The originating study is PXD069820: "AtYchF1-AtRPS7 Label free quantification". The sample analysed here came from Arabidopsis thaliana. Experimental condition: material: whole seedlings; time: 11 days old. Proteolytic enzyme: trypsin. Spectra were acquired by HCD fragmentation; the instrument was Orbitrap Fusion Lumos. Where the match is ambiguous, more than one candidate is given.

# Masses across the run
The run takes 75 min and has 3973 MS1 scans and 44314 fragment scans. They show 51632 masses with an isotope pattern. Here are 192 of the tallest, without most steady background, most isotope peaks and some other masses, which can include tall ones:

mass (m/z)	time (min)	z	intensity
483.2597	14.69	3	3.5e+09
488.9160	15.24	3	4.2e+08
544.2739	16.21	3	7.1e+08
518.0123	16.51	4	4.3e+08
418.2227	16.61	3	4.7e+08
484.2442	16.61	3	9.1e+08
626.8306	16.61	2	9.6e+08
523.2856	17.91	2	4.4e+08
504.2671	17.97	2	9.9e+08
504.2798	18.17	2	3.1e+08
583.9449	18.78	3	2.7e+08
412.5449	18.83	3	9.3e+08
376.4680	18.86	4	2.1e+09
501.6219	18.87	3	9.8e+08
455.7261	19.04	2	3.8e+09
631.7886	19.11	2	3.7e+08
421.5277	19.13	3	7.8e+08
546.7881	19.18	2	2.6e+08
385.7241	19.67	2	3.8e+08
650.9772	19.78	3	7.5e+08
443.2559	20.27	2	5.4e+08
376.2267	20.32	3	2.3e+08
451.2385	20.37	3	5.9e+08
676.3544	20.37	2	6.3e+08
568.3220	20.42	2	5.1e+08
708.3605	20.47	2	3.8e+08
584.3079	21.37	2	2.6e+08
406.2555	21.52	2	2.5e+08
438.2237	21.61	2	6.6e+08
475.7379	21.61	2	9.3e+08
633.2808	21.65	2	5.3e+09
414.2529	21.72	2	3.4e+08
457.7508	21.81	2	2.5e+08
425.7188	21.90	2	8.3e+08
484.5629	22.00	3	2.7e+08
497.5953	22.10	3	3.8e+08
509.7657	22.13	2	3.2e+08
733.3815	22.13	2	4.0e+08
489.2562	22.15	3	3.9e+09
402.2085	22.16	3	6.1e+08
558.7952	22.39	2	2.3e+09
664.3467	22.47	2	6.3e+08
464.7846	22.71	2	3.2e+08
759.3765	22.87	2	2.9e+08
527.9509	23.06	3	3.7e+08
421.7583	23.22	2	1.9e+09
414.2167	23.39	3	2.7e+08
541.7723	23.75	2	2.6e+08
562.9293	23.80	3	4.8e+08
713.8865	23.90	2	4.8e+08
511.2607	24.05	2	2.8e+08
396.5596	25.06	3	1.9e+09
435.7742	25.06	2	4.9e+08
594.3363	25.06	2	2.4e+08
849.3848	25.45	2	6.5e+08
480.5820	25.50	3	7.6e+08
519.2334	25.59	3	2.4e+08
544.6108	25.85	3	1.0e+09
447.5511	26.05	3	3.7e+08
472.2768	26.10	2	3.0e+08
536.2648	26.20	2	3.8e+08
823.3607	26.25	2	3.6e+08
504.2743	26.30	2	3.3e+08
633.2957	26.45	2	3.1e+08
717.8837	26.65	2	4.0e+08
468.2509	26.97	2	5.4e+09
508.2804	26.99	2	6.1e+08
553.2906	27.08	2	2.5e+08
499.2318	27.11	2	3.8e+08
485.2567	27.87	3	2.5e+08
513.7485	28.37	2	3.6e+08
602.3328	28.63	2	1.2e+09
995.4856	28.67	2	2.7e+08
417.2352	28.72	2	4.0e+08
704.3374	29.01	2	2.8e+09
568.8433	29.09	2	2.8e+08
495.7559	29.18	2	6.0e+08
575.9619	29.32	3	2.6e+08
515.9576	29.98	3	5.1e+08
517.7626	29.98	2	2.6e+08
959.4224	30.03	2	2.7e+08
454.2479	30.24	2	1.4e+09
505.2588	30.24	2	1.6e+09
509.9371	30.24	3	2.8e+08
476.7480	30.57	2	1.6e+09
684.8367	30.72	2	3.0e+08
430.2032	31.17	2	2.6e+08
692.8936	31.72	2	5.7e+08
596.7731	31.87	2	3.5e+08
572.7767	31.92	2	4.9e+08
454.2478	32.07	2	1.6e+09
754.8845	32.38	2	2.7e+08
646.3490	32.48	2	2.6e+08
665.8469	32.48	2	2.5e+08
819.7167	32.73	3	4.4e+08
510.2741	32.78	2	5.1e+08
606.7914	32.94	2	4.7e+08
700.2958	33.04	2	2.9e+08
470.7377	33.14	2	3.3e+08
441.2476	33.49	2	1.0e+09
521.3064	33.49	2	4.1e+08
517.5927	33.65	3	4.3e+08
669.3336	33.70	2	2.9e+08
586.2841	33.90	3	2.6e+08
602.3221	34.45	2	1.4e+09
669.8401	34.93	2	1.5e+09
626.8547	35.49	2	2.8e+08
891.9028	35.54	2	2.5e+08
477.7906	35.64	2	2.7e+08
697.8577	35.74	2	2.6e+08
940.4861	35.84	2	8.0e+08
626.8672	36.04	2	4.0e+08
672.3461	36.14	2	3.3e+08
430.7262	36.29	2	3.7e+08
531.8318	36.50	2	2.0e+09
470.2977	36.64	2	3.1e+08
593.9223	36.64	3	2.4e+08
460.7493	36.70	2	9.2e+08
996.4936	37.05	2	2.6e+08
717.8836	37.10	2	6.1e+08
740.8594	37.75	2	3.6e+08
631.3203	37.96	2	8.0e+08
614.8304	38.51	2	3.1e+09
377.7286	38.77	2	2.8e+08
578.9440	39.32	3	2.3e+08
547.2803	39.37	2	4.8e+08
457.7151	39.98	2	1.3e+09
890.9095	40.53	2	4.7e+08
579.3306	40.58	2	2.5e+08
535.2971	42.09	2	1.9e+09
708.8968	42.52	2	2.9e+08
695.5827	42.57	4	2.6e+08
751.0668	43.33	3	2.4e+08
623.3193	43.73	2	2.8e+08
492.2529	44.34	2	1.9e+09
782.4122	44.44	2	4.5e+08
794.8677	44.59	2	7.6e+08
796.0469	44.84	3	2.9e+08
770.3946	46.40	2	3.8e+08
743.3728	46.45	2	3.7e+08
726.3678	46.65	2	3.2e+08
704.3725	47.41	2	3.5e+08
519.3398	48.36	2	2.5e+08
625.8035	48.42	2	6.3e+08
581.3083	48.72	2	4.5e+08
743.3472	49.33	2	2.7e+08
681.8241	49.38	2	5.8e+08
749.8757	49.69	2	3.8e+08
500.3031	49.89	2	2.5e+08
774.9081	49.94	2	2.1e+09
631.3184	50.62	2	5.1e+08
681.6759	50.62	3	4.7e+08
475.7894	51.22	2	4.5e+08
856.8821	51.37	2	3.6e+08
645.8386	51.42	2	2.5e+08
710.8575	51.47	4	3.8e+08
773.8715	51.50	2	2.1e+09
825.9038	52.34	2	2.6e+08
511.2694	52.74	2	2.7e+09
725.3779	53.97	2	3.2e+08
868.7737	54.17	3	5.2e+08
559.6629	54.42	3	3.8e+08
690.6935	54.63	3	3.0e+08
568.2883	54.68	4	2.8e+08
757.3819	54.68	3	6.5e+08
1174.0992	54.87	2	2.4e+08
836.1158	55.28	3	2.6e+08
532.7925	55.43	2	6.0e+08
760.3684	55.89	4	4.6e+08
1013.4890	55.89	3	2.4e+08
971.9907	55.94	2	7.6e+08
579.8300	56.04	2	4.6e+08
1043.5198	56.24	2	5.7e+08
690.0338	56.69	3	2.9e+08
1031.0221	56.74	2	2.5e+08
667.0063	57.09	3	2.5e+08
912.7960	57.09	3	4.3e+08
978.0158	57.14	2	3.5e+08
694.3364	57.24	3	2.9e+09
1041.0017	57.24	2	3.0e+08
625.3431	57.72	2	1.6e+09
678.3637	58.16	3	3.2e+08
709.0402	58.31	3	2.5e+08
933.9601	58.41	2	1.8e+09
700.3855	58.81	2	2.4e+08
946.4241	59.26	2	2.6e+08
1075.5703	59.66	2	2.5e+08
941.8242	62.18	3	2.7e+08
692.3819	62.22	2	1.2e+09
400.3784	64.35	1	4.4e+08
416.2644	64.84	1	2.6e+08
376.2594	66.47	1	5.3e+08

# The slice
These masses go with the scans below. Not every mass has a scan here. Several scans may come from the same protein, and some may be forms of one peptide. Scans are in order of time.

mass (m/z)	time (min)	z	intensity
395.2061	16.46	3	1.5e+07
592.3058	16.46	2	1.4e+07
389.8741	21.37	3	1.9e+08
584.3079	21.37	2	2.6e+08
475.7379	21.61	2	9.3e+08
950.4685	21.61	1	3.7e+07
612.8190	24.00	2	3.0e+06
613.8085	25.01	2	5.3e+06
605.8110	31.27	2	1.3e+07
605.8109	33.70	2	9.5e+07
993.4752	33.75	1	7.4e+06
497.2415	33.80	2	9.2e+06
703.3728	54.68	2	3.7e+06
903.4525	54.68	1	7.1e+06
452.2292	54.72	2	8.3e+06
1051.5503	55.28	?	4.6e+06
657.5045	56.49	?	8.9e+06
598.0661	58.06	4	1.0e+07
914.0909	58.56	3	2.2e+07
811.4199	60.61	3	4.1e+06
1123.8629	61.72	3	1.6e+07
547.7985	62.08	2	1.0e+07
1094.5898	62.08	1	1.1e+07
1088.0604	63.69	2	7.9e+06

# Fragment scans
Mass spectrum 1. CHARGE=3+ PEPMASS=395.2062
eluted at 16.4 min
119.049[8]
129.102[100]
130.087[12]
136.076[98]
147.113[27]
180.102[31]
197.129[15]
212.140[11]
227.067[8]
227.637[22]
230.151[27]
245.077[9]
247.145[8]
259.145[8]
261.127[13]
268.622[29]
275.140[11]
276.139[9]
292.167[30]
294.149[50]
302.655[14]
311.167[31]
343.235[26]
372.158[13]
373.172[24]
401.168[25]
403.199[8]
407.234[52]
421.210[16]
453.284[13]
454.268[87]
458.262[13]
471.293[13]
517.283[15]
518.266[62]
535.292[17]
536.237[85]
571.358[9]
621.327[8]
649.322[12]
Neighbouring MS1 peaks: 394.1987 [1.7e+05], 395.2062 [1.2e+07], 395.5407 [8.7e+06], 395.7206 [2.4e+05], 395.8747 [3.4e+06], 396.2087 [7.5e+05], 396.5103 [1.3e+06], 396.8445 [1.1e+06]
Fragment ions: y1-H2O = 129.102; y1-NH3 = 130.087; imm Y = 136.076; y1 = 147.113; internal-ED-H2O = 227.067; y2-CH4SO = 230.151; internal-ED = 245.077; internal-LM[Oxidation] = 261.127; b4++ = 268.622; b2-NH3 = 275.140; y2-H2O = 276.139; b2 = 292.167; y2 = 294.149; y3-CH4SO = 343.235; internal-KED = 373.172; b3-H2O = 403.199; y3 = 407.234; b3 = 421.210; y4-CH4SO = 471.293; y4-H2O = 517.283; y4-NH3 = 518.266; y4 = 535.292; b4 = 536.237; a5 = 621.327; b5 = 649.322
Interpretation: YKEDIQLM[Oxidation]K
Match confidence: 0.99
Source protein: Beta-glucosidase 23 (BGLU23, Q9SR37) (or a close relative)

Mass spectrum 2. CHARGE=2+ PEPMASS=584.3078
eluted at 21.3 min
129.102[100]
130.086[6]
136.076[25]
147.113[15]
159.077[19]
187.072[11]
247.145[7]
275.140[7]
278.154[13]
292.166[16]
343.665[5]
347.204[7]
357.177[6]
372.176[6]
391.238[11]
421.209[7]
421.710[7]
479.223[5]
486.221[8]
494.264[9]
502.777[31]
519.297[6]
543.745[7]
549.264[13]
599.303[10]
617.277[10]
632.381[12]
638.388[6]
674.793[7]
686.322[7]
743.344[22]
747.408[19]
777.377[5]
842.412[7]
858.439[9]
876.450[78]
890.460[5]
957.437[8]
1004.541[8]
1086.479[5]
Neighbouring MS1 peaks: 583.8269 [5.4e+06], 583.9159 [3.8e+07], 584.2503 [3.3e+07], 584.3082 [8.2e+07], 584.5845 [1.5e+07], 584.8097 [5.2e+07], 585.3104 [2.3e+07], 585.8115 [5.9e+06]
Compared with scan 1, this peptide measures about 16.00 Da lighter. Recurring here: scan 1's b2, b3 and y1. Moved by the same mass: that scan's y2 to 278.154, y3 to 391.238, y4 to 519.297.
Fragment ions: y1-H2O = 129.102; y1-NH3 = 130.086; imm Y = 136.076; y1 = 147.113; b2-NH3 = 275.140; y2 = 278.154; b2 = 292.166; internal-DIQ = 357.177; y3 = 391.238; b3 = 421.209; internal-EDIQ = 486.221; y8-NH3++ = 494.264; y8++ = 502.777; y4 = 519.297; y5 = 632.381; y6 = 747.408; b6 = 777.377; y7-H2O = 858.439; y7 = 876.450; b7 = 890.460; y8 = 1004.541
Interpretation: YKEDIQLMK
Match confidence: 0.99
Source protein: Beta-glucosidase 23 (BGLU23, Q9SR37) (or a close relative)
Probable second peptide in the scan: DATNDFEDVGHSDTAR, charge 3, m/z 583.92; its peaks: b2 = 187.072; y3 = 347.204; y5 = 549.264; y6 = 686.322; y7 = 743.344; y8 = 842.412; y9 = 957.437; y10 = 1086.479

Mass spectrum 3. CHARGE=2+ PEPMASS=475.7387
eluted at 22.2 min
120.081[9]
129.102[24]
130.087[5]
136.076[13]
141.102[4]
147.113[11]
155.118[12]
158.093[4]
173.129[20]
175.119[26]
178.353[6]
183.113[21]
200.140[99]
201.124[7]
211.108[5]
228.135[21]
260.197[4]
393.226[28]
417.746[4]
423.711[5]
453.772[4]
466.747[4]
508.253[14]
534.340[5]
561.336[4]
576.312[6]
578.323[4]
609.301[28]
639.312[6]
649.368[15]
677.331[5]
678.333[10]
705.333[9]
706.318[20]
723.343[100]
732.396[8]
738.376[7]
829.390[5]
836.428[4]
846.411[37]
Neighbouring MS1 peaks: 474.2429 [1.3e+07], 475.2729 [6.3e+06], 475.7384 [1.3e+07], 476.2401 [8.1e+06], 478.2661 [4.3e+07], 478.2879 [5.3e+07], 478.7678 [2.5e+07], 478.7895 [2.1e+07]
Fragment ions: imm F = 120.081; y1-NH3 = 158.093; y1 = 175.119; a2 = 200.140; b2-NH3 = 211.108; b2 = 228.135; y3 = 393.226; y4 = 508.253; y5 = 609.301; y6-H2O = 705.333; y6-NH3 = 706.318; y6 = 723.343; y7 = 836.428
Interpretation: NLNTDAFR
Match confidence: 0.99
Source protein: Beta-glucosidase 23 (BGLU23, Q9SR37) (or a close relative)

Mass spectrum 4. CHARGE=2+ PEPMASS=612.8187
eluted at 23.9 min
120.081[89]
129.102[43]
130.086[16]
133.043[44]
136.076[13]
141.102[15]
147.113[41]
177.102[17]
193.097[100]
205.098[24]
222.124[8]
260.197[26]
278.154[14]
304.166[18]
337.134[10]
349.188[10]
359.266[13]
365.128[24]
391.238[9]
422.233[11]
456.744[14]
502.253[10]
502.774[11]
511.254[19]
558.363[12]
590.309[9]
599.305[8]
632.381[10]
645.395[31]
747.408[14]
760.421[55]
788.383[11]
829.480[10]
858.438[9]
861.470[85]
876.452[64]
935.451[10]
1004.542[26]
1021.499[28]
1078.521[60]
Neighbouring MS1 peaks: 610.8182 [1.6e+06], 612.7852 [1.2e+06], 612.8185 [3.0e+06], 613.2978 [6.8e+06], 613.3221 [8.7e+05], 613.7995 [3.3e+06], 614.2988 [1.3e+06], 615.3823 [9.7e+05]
Compared with scan 2, the neutral mass is about 57.02 Da heavier. Shared peaks include that scan's y1, y2, y3, y5, y6, y7, y8 and y8++. Moved by the same mass: that scan's b2 to 349.188.
Fragment ions: y1-H2O = 129.102; y1-NH3 = 130.086; imm Y = 136.076; y1 = 147.113; a1 = 193.097; y2 = 278.154; b2 = 349.188; y3 = 391.238; y8++ = 502.774; y5 = 632.381; y6 = 747.408; y7-H2O = 858.438; y7 = 876.452; y8 = 1004.542; b8 = 1078.521
Interpretation: [Carbamidomethyl]-YKEDIQLMK
Match confidence: 0.85
Could also be: none of these (0.15)
Source protein: Beta-glucosidase 23 (BGLU23, Q9SR37) (or a close relative)

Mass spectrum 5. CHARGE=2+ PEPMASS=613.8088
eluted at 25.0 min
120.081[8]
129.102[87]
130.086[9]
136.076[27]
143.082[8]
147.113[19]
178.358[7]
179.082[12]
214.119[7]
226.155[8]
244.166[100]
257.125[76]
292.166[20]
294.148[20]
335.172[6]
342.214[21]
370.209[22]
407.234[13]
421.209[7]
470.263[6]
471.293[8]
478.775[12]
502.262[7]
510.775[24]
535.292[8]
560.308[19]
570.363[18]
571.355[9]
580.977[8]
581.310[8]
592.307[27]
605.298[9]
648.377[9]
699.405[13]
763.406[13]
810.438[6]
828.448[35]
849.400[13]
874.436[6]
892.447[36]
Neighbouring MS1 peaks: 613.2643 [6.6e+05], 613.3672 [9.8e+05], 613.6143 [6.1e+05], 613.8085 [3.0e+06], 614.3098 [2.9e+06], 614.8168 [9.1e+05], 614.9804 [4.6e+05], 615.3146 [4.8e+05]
Compared with scan 1, this peptide measures about 43.01 Da heavier. Shared peaks include that scan's y1, y2, y3 and y4. Shifted by that mass: scan 1's b2 to 335.172.
Fragment ions: y1-H2O = 129.102; y1-NH3 = 130.086; imm Y = 136.076; y1 = 147.113; a1 = 179.082; y2 = 294.148; b2 = 335.172; y3 = 407.234; internal-DIQL = 470.263; y4-CH4SO = 471.293; y8-CH4SO++ = 478.775; y8-NH3++ = 502.262; y8++ = 510.775; y4 = 535.292; precursor-NH3++ = 605.298; y5 = 648.377; y6-CH4SO = 699.405; y6 = 763.406; y7-CH4SO = 828.448; y7-H2O = 874.436; y7 = 892.447
Interpretation: [Carbamyl]-YKEDIQLM[Oxidation]K
Match confidence: 0.65
Could also be: YK[Carbamyl]EDIQLM[Oxidation]K (0.20); none of these (0.15)
Source protein: Beta-glucosidase 23 (BGLU23, Q9SR37) (or a close relative)

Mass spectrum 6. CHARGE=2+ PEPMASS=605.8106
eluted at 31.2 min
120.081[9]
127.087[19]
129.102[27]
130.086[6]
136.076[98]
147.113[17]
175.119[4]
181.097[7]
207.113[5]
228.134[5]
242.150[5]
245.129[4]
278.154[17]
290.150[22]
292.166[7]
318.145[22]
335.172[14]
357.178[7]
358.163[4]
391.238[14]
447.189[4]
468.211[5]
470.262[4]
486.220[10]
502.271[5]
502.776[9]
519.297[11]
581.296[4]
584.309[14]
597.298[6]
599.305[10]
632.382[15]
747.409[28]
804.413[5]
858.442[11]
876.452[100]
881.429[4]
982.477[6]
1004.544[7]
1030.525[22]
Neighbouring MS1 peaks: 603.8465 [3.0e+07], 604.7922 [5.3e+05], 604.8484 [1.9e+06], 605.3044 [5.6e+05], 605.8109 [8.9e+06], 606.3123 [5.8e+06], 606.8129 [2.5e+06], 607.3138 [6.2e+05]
Compared with scan 4, the neutral mass is about 14.02 Da lighter. Shared peaks include scan 4's y1, y2, y3, y5, y6, y7, y8 and y8++. Shifted by that mass: scan 4's b2 to 335.172.
Fragment ions: y1-H2O = 129.102; y1-NH3 = 130.086; imm Y = 136.076; y1 = 147.113; internal-IQ = 242.150; y2 = 278.154; b2-NH3 = 318.145; b2 = 335.172; internal-DIQ = 357.178; internal-EDI = 358.163; y3 = 391.238; b3-NH3 = 447.189; internal-DIQL = 470.262; internal-EDIQ = 486.220; y4-NH3 = 502.271; y8++ = 502.776; y4 = 519.297; precursor-NH3++ = 597.298; y5 = 632.382; y6 = 747.409; y7-H2O = 858.442; y7 = 876.452; y8 = 1004.544
Interpretation: [Carbamyl]-YKEDIQLMK
Match confidence: 0.70
Could also be: YK[Carbamyl]EDIQLMK (0.10); none of these (0.20)
Source protein: Beta-glucosidase 23 (BGLU23, Q9SR37) (or a close relative), if the peptide is right

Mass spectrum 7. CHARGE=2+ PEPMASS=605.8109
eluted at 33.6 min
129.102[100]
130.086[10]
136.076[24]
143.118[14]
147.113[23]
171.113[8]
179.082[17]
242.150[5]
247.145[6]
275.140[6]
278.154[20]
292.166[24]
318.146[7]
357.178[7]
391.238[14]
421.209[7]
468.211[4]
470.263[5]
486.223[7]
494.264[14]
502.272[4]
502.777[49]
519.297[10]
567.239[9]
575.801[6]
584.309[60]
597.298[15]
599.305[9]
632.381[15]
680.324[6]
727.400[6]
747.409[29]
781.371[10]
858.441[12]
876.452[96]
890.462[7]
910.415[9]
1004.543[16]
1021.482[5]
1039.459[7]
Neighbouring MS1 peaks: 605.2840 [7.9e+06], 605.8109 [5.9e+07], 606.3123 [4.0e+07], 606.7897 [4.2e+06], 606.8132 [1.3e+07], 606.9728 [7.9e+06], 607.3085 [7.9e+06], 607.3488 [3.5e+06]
Relative to scan 4, this peptide measures about 14.02 Da lighter. Recurring here: scan 4's y1, y2, y3, y5, y6, y7, y8 and y8++.
Fragment ions: y1-H2O = 129.102; y1-NH3 = 130.086; imm Y = 136.076; y1 = 147.113; a1 = 179.082; internal-IQ = 242.150; y2 = 278.154; b2-NH3 = 318.146; internal-DIQ = 357.178; y3 = 391.238; internal-DIQL = 470.263; internal-EDIQ = 486.223; y8-NH3++ = 494.264; y4-NH3 = 502.272; y8++ = 502.777; y4 = 519.297; precursor-NH3++ = 597.298; y5 = 632.381; y6 = 747.409; y7-H2O = 858.441; y7 = 876.452; y8 = 1004.543
Interpretation: [Carbamyl]-YKEDIQLMK
Match confidence: 0.85
Could also be: none of these (0.15)
Source protein: Beta-glucosidase 23 (BGLU23, Q9SR37) (or a close relative)

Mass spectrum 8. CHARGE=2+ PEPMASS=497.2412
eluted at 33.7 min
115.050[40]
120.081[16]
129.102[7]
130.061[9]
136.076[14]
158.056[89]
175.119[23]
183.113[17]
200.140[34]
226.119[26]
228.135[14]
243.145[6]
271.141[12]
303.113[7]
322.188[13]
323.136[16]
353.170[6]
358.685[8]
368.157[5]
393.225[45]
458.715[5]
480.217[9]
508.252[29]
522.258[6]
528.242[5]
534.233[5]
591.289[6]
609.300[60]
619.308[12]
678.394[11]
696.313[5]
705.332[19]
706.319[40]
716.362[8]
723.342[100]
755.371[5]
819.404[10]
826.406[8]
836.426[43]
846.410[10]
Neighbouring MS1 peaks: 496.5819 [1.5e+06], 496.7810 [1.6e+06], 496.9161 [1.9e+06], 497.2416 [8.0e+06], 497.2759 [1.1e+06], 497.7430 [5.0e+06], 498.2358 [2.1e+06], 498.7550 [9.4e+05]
Compared with scan 3, the neutral mass is about 43.00 Da heavier. The peaks in common include that scan's y1, y3, y4, y5, y6 and y7. Moved by the same mass: that scan's b2 to 271.141.
Fragment ions: imm F = 120.081; a1 = 130.061; b1 = 158.056; y1 = 175.119; internal-LN-CO = 200.140; internal-LN = 228.135; a2 = 243.145; b2 = 271.141; y2 = 322.188; y6-H2O++ = 353.170; b3-NH3 = 368.157; y3 = 393.225; y4 = 508.252; y5-H2O = 591.289; y5 = 609.300; y6-H2O = 705.332; y6-NH3 = 706.319; y6 = 723.342; y7-NH3 = 819.404; y7 = 836.426
Interpretation: [Carbamyl]-NLNTDAFR
Match confidence: 0.90
Source protein: Beta-glucosidase 23 (BGLU23, Q9SR37) (or a close relative)

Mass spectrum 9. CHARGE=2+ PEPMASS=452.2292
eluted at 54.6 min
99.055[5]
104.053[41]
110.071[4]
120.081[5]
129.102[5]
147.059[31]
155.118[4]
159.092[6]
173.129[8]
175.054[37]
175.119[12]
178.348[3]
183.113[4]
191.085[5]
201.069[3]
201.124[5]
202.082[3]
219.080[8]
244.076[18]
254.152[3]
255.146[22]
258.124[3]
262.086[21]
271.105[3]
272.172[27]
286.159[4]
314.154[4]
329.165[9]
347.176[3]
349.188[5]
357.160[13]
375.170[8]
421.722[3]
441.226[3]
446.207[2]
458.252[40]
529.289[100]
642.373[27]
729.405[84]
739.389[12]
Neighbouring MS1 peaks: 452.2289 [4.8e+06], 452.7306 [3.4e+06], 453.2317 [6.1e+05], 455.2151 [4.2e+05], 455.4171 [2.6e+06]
Fragment ions: imm M = 104.053; a1 = 147.059; imm W = 159.092; internal-SI-CO = 173.129; b1 = 175.054; y1 = 175.119; internal-SI-H2O = 183.113; internal-SI = 201.124; b2-H2O = 244.076; y2-NH3 = 255.146; internal-AW = 258.124; b2 = 262.086; y2 = 272.172; a3 = 347.176; b3-H2O = 357.160; b3 = 375.170; y3-NH3 = 441.226; b4 = 446.207; y3 = 458.252; y4 = 529.289; y5 = 642.373; y6 = 729.405
Interpretation: [Carbamyl]-MSIAWPR
Match confidence: 0.90
Source protein: Beta-glucosidase 23 (BGLU23, Q9SR37)

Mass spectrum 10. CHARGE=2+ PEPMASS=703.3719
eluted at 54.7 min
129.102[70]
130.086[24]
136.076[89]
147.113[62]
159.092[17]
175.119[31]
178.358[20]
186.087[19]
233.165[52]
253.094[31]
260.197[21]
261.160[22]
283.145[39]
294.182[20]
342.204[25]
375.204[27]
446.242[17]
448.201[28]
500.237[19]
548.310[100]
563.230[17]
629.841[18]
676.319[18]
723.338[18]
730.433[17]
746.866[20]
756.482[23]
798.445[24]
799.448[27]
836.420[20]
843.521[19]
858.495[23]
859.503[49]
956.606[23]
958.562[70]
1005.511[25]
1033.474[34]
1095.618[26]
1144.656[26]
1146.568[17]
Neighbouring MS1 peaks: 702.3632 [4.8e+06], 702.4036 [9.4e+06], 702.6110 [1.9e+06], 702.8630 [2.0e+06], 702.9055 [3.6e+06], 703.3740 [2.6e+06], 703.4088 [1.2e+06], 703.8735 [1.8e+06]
Fragment ions: y1-H2O = 129.102; y1-NH3 = 130.086; imm Y = 136.076; y1 = 147.113; internal-HD = 253.094; y2 = 260.197; a2 = 283.145; internal-DLI = 342.204; b3 = 448.201; y9++ = 548.310; b4 = 563.230; y10++ = 629.841; b5 = 676.319; y6 = 730.433; y7 = 843.521; y8 = 958.562; b8 = 1033.474; y9 = 1095.618; b9 = 1146.568
Interpretation: FYHDLIDELLK
Match confidence: 0.50
Could also be: FYHDLIDELIK (0.50)
Source protein: Beta-glucosidase 23 (BGLU23, Q9SR37) (or a close relative)

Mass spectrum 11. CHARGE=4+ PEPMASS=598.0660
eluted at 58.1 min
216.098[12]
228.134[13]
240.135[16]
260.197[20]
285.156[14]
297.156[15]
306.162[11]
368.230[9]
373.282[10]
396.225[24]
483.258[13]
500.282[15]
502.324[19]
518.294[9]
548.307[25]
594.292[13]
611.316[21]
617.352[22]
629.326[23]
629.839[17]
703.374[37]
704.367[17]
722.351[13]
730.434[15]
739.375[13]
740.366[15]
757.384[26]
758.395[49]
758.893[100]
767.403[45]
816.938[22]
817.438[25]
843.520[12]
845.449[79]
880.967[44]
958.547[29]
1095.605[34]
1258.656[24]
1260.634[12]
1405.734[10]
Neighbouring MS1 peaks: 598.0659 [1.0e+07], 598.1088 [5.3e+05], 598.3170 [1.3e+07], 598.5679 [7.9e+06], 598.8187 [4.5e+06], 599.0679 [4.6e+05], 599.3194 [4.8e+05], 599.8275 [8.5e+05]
Fragment ions: internal-SQ = 216.098; internal-VQ = 228.134; b2-H2O = 240.135; y2 = 260.197; internal-GVQ = 285.156; b3-H2O = 297.156; b6-H2O++ = 306.162; y3 = 373.282; b4-H2O = 396.225; b5-H2O = 483.258; y4 = 502.324; y9++ = 548.307; b6-H2O = 611.316; y5 = 617.352; b6 = 629.326; y10++ = 629.839; y11++ = 703.374; y6 = 730.434; b8-H2O = 739.375; b8-NH3 = 740.366; b8 = 757.384; y12-H2O++ = 758.395; y12-NH3++ = 758.893; y12++ = 767.403; y13++ = 816.938; y13++ iso1 = 817.438; y7 = 843.520; y14++ = 845.449; y15++ = 880.967; y8 = 958.547; y9 = 1095.605; y11 = 1405.734
Interpretation: EKGVSQAGVQFYHDLIDELIK
Match confidence: 0.99
Source protein: Beta-glucosidase 23 (BGLU23, Q9SR37)

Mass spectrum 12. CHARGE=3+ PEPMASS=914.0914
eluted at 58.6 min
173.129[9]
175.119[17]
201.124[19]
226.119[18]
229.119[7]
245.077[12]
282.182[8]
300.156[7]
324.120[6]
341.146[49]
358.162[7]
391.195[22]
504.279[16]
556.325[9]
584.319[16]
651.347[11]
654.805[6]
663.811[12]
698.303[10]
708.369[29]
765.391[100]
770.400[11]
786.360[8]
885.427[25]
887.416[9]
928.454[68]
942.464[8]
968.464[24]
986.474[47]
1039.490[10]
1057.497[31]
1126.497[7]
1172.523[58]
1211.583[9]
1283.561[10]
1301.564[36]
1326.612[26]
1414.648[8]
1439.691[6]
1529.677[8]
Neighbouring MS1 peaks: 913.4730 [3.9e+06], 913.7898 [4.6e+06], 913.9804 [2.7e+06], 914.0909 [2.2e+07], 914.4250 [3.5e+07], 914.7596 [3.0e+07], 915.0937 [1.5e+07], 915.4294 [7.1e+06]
Fragment ions: a2 = 173.129; y1 = 175.119; b2 = 201.124; internal-PQ = 226.119; internal-DL = 229.119; internal-ED = 245.077; b3-H2O = 282.182; internal-PQD = 341.146; internal-DLE = 358.162; y3 = 391.195; y4 = 504.279; a5 = 556.325; b5 = 584.319; y5 = 651.347; b11-H2O++ = 654.805; b11++ = 663.811; internal-PQDLED = 698.303; y6 = 708.369; y7 = 765.391; b6 = 770.400; b7 = 885.427; y8 = 928.454; b8-H2O = 968.464; b8 = 986.474; y9-H2O = 1039.490; y9 = 1057.497; y10 = 1172.523; b10 = 1211.583; y11 = 1301.564; b11 = 1326.612; y12 = 1414.648; b12 = 1439.691; y13 = 1529.677
Interpretation: VTVFHWDTPQDLEDEYGGFLSER
Match confidence: 0.99
Source protein: Beta-glucosidase 23 (BGLU23, Q9SR37)

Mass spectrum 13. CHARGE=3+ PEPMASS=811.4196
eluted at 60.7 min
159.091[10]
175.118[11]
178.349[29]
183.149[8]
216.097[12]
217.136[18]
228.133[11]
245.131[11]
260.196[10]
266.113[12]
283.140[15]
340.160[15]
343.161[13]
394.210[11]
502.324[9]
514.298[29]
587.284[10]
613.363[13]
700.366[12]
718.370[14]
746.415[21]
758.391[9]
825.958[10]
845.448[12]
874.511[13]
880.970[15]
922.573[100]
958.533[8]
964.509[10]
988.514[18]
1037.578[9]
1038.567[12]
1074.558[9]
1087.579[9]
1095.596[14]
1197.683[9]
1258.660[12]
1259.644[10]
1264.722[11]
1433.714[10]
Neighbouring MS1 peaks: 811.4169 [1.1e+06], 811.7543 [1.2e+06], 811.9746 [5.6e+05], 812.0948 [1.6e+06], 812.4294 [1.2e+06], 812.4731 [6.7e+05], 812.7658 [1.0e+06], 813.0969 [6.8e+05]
Fragment ions: internal-AGV = 228.133; y2 = 260.196; b2-H2O = 283.140; b3-H2O = 340.160; y4 = 502.324; y12-H2O++ = 758.391; y14++ = 845.448; y15++ = 880.970; y8 = 958.533; y17++ = 988.514; y9 = 1095.596; y10 = 1258.660
Interpretation: EK[Carbamyl]GVSQAGVQFYHDLIDELIK
Match confidence: 0.30
Could also be: [Carbamyl]-EKGVSQAGVQFYHDLIDELIK (0.05); none of these (0.65)
Source protein: Beta-glucosidase 23 (BGLU23, Q9SR37), if the peptide is right

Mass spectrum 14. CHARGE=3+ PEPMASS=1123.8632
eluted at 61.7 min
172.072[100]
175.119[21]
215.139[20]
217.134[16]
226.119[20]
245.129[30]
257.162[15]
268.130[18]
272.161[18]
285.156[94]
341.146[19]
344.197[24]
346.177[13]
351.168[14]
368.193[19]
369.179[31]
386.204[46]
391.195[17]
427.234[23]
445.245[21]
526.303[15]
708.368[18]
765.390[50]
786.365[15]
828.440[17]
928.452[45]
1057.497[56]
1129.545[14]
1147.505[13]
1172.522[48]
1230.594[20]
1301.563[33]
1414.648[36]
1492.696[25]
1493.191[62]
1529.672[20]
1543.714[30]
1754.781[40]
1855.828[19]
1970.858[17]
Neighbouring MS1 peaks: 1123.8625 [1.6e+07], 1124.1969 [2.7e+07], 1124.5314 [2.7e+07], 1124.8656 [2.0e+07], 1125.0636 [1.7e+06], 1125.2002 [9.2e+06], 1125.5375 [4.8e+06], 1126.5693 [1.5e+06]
Against scan 12, this peptide measures about 629.32 Da heavier. The peaks in common include scan 12's y6, y7, y8, y9, y10, y11, y12 and y13.
Fragment ions: b2 = 172.072; y1 = 175.119; internal-IT = 215.139; internal-PF-CO = 217.134; internal-PQ = 226.119; internal-PF = 245.129; a3 = 257.162; b3-NH3 = 268.130; internal-GIT = 272.161; b3 = 285.156; internal-PQD = 341.146; internal-PFV = 344.197; y6-NH3++ = 346.177; b4-H2O = 368.193; b4-NH3 = 369.179; b4 = 386.204; y3 = 391.195; internal-TPFV = 445.245; y6 = 708.368; y7 = 765.390; y8 = 928.452; y9 = 1057.497; y19++ = 1147.505; y10 = 1172.522; y11 = 1301.563; y12 = 1414.648; y25++ = 1492.696; y25++ iso1 = 1493.191; y13 = 1529.672; y15 = 1754.781; y16 = 1855.828; y17 = 1970.858
Interpretation: NGITPFVTVFHWDTPQDLEDEYGGFLSER
Match confidence: 0.99
Source protein: Beta-glucosidase 23 (BGLU23, Q9SR37)

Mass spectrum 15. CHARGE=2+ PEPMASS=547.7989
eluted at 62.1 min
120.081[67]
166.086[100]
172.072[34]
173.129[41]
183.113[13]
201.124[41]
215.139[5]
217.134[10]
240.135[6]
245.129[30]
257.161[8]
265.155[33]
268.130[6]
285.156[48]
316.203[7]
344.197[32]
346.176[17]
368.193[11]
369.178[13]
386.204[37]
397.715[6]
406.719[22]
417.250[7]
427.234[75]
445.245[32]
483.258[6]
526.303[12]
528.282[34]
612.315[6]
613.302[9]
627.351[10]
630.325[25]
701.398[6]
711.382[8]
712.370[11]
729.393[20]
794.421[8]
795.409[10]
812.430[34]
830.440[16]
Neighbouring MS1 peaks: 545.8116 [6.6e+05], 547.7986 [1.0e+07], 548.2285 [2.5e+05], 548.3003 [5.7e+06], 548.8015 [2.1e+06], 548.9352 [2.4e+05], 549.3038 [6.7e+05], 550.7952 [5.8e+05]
Relative to scan 14, this peptide measures about 2274.98 Da lighter. Shared peaks include scan 14's b2, b3 and b4.
Fragment ions: imm F = 120.081; y1 = 166.086; b2 = 172.072; internal-VT-CO = 173.129; internal-VT-H2O = 183.113; internal-VT = 201.124; internal-IT = 215.139; internal-PF-CO = 217.134; internal-PF = 245.129; a3 = 257.161; y2 = 265.155; b3-NH3 = 268.130; b3 = 285.156; internal-PFV = 344.197; internal-TPF = 346.176; b4-H2O = 368.193; b4-NH3 = 369.178; b4 = 386.204; internal-TPFV = 445.245; b5 = 483.258; b6-H2O = 612.315; b6-NH3 = 613.302; b6 = 630.325; a7 = 701.398; b7-H2O = 711.382; b7-NH3 = 712.370; b7 = 729.393; b8-H2O = 812.430; b8 = 830.440
Interpretation: NGITPFVTVF
Match confidence: 0.99
Source protein: Beta-glucosidase 23 (BGLU23, Q9SR37)

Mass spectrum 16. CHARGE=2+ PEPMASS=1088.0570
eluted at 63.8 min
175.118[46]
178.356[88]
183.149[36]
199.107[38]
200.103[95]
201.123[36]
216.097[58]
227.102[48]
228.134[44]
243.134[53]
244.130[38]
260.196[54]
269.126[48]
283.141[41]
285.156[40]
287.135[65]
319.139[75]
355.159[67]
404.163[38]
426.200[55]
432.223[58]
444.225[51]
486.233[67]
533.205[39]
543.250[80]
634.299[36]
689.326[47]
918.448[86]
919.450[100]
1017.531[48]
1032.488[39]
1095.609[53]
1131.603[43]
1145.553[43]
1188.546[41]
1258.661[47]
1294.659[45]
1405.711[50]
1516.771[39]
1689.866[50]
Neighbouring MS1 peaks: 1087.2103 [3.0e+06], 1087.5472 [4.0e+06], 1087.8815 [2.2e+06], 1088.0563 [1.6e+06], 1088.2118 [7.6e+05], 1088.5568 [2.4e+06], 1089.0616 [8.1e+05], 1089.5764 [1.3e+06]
Fragment ions: b2 = 200.103; internal-AGV = 228.134; y2 = 260.196; b3-H2O = 269.126; internal-GVQ = 285.156; b3 = 287.135; internal-GVQF = 432.223; b5 = 486.233; b6 = 543.250; y9 = 1095.609; y10 = 1258.661; y12-NH3 = 1516.771; y14 = 1689.866
Interpretation: [Carbamyl]-GVSQAGVQFYHDLIDELIK
Match confidence: 0.40
Could also be: none of these (0.60)
Source protein: Beta-glucosidase 23 (BGLU23, Q9SR37), if the peptide is right

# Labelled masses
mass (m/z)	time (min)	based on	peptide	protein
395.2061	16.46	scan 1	YKEDIQLM[Oxidation]K	BGLU23 (or a close relative)
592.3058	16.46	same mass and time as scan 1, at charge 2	YKEDIQLM[Oxidation]K	BGLU23 (or a close relative)
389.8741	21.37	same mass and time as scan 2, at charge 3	YKEDIQLMK	BGLU23 (or a close relative)
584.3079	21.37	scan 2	YKEDIQLMK	BGLU23 (or a close relative)
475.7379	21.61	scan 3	NLNTDAFR	BGLU23 (or a close relative)
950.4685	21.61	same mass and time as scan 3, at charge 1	NLNTDAFR	BGLU23 (or a close relative)
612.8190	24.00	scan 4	[Carbamidomethyl]-YKEDIQLMK	BGLU23 (or a close relative)
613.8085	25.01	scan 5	[Carbamyl]-YKEDIQLM[Oxidation]K (site uncertain)	BGLU23 (or a close relative)
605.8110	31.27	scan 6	[Carbamyl]-YKEDIQLMK (uncertain)	BGLU23 (or a close relative), if the peptide is right
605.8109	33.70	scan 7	[Carbamyl]-YKEDIQLMK	BGLU23 (or a close relative)
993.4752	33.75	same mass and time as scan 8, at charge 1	[Carbamyl]-NLNTDAFR	BGLU23 (or a close relative)
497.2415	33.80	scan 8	[Carbamyl]-NLNTDAFR	BGLU23 (or a close relative)
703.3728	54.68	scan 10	FYHDLIDELLK (I or L uncertain)	BGLU23 (or a close relative)
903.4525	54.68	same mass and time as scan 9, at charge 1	[Carbamyl]-MSIAWPR	BGLU23
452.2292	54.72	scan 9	[Carbamyl]-MSIAWPR	BGLU23
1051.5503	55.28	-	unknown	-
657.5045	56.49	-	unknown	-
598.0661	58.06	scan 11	EKGVSQAGVQFYHDLIDELIK	BGLU23
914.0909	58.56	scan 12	VTVFHWDTPQDLEDEYGGFLSER	BGLU23
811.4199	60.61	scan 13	EK[Carbamyl]GVSQAGVQFYHDLIDELIK (only a guess)	BGLU23, if the peptide is right
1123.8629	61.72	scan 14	NGITPFVTVFHWDTPQDLEDEYGGFLSER	BGLU23
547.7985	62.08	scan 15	NGITPFVTVF	BGLU23
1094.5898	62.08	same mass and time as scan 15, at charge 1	NGITPFVTVF	BGLU23
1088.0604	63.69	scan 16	[Carbamyl]-GVSQAGVQFYHDLIDELIK (only a guess)	BGLU23, if the peptide is right

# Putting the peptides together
- Scans 1, 2, 3, 4, 5, 7, 8, 9, 10, 11, 12, 14 and 15: 8 peptides of Beta-glucosidase 23 (BGLU23, Q9SR37). These scans cover residues 95-118 and 126-175 of its 524 residues. 3 of the peptides could also come from a close relative. Scans 6, 13 and 16 may belong here too.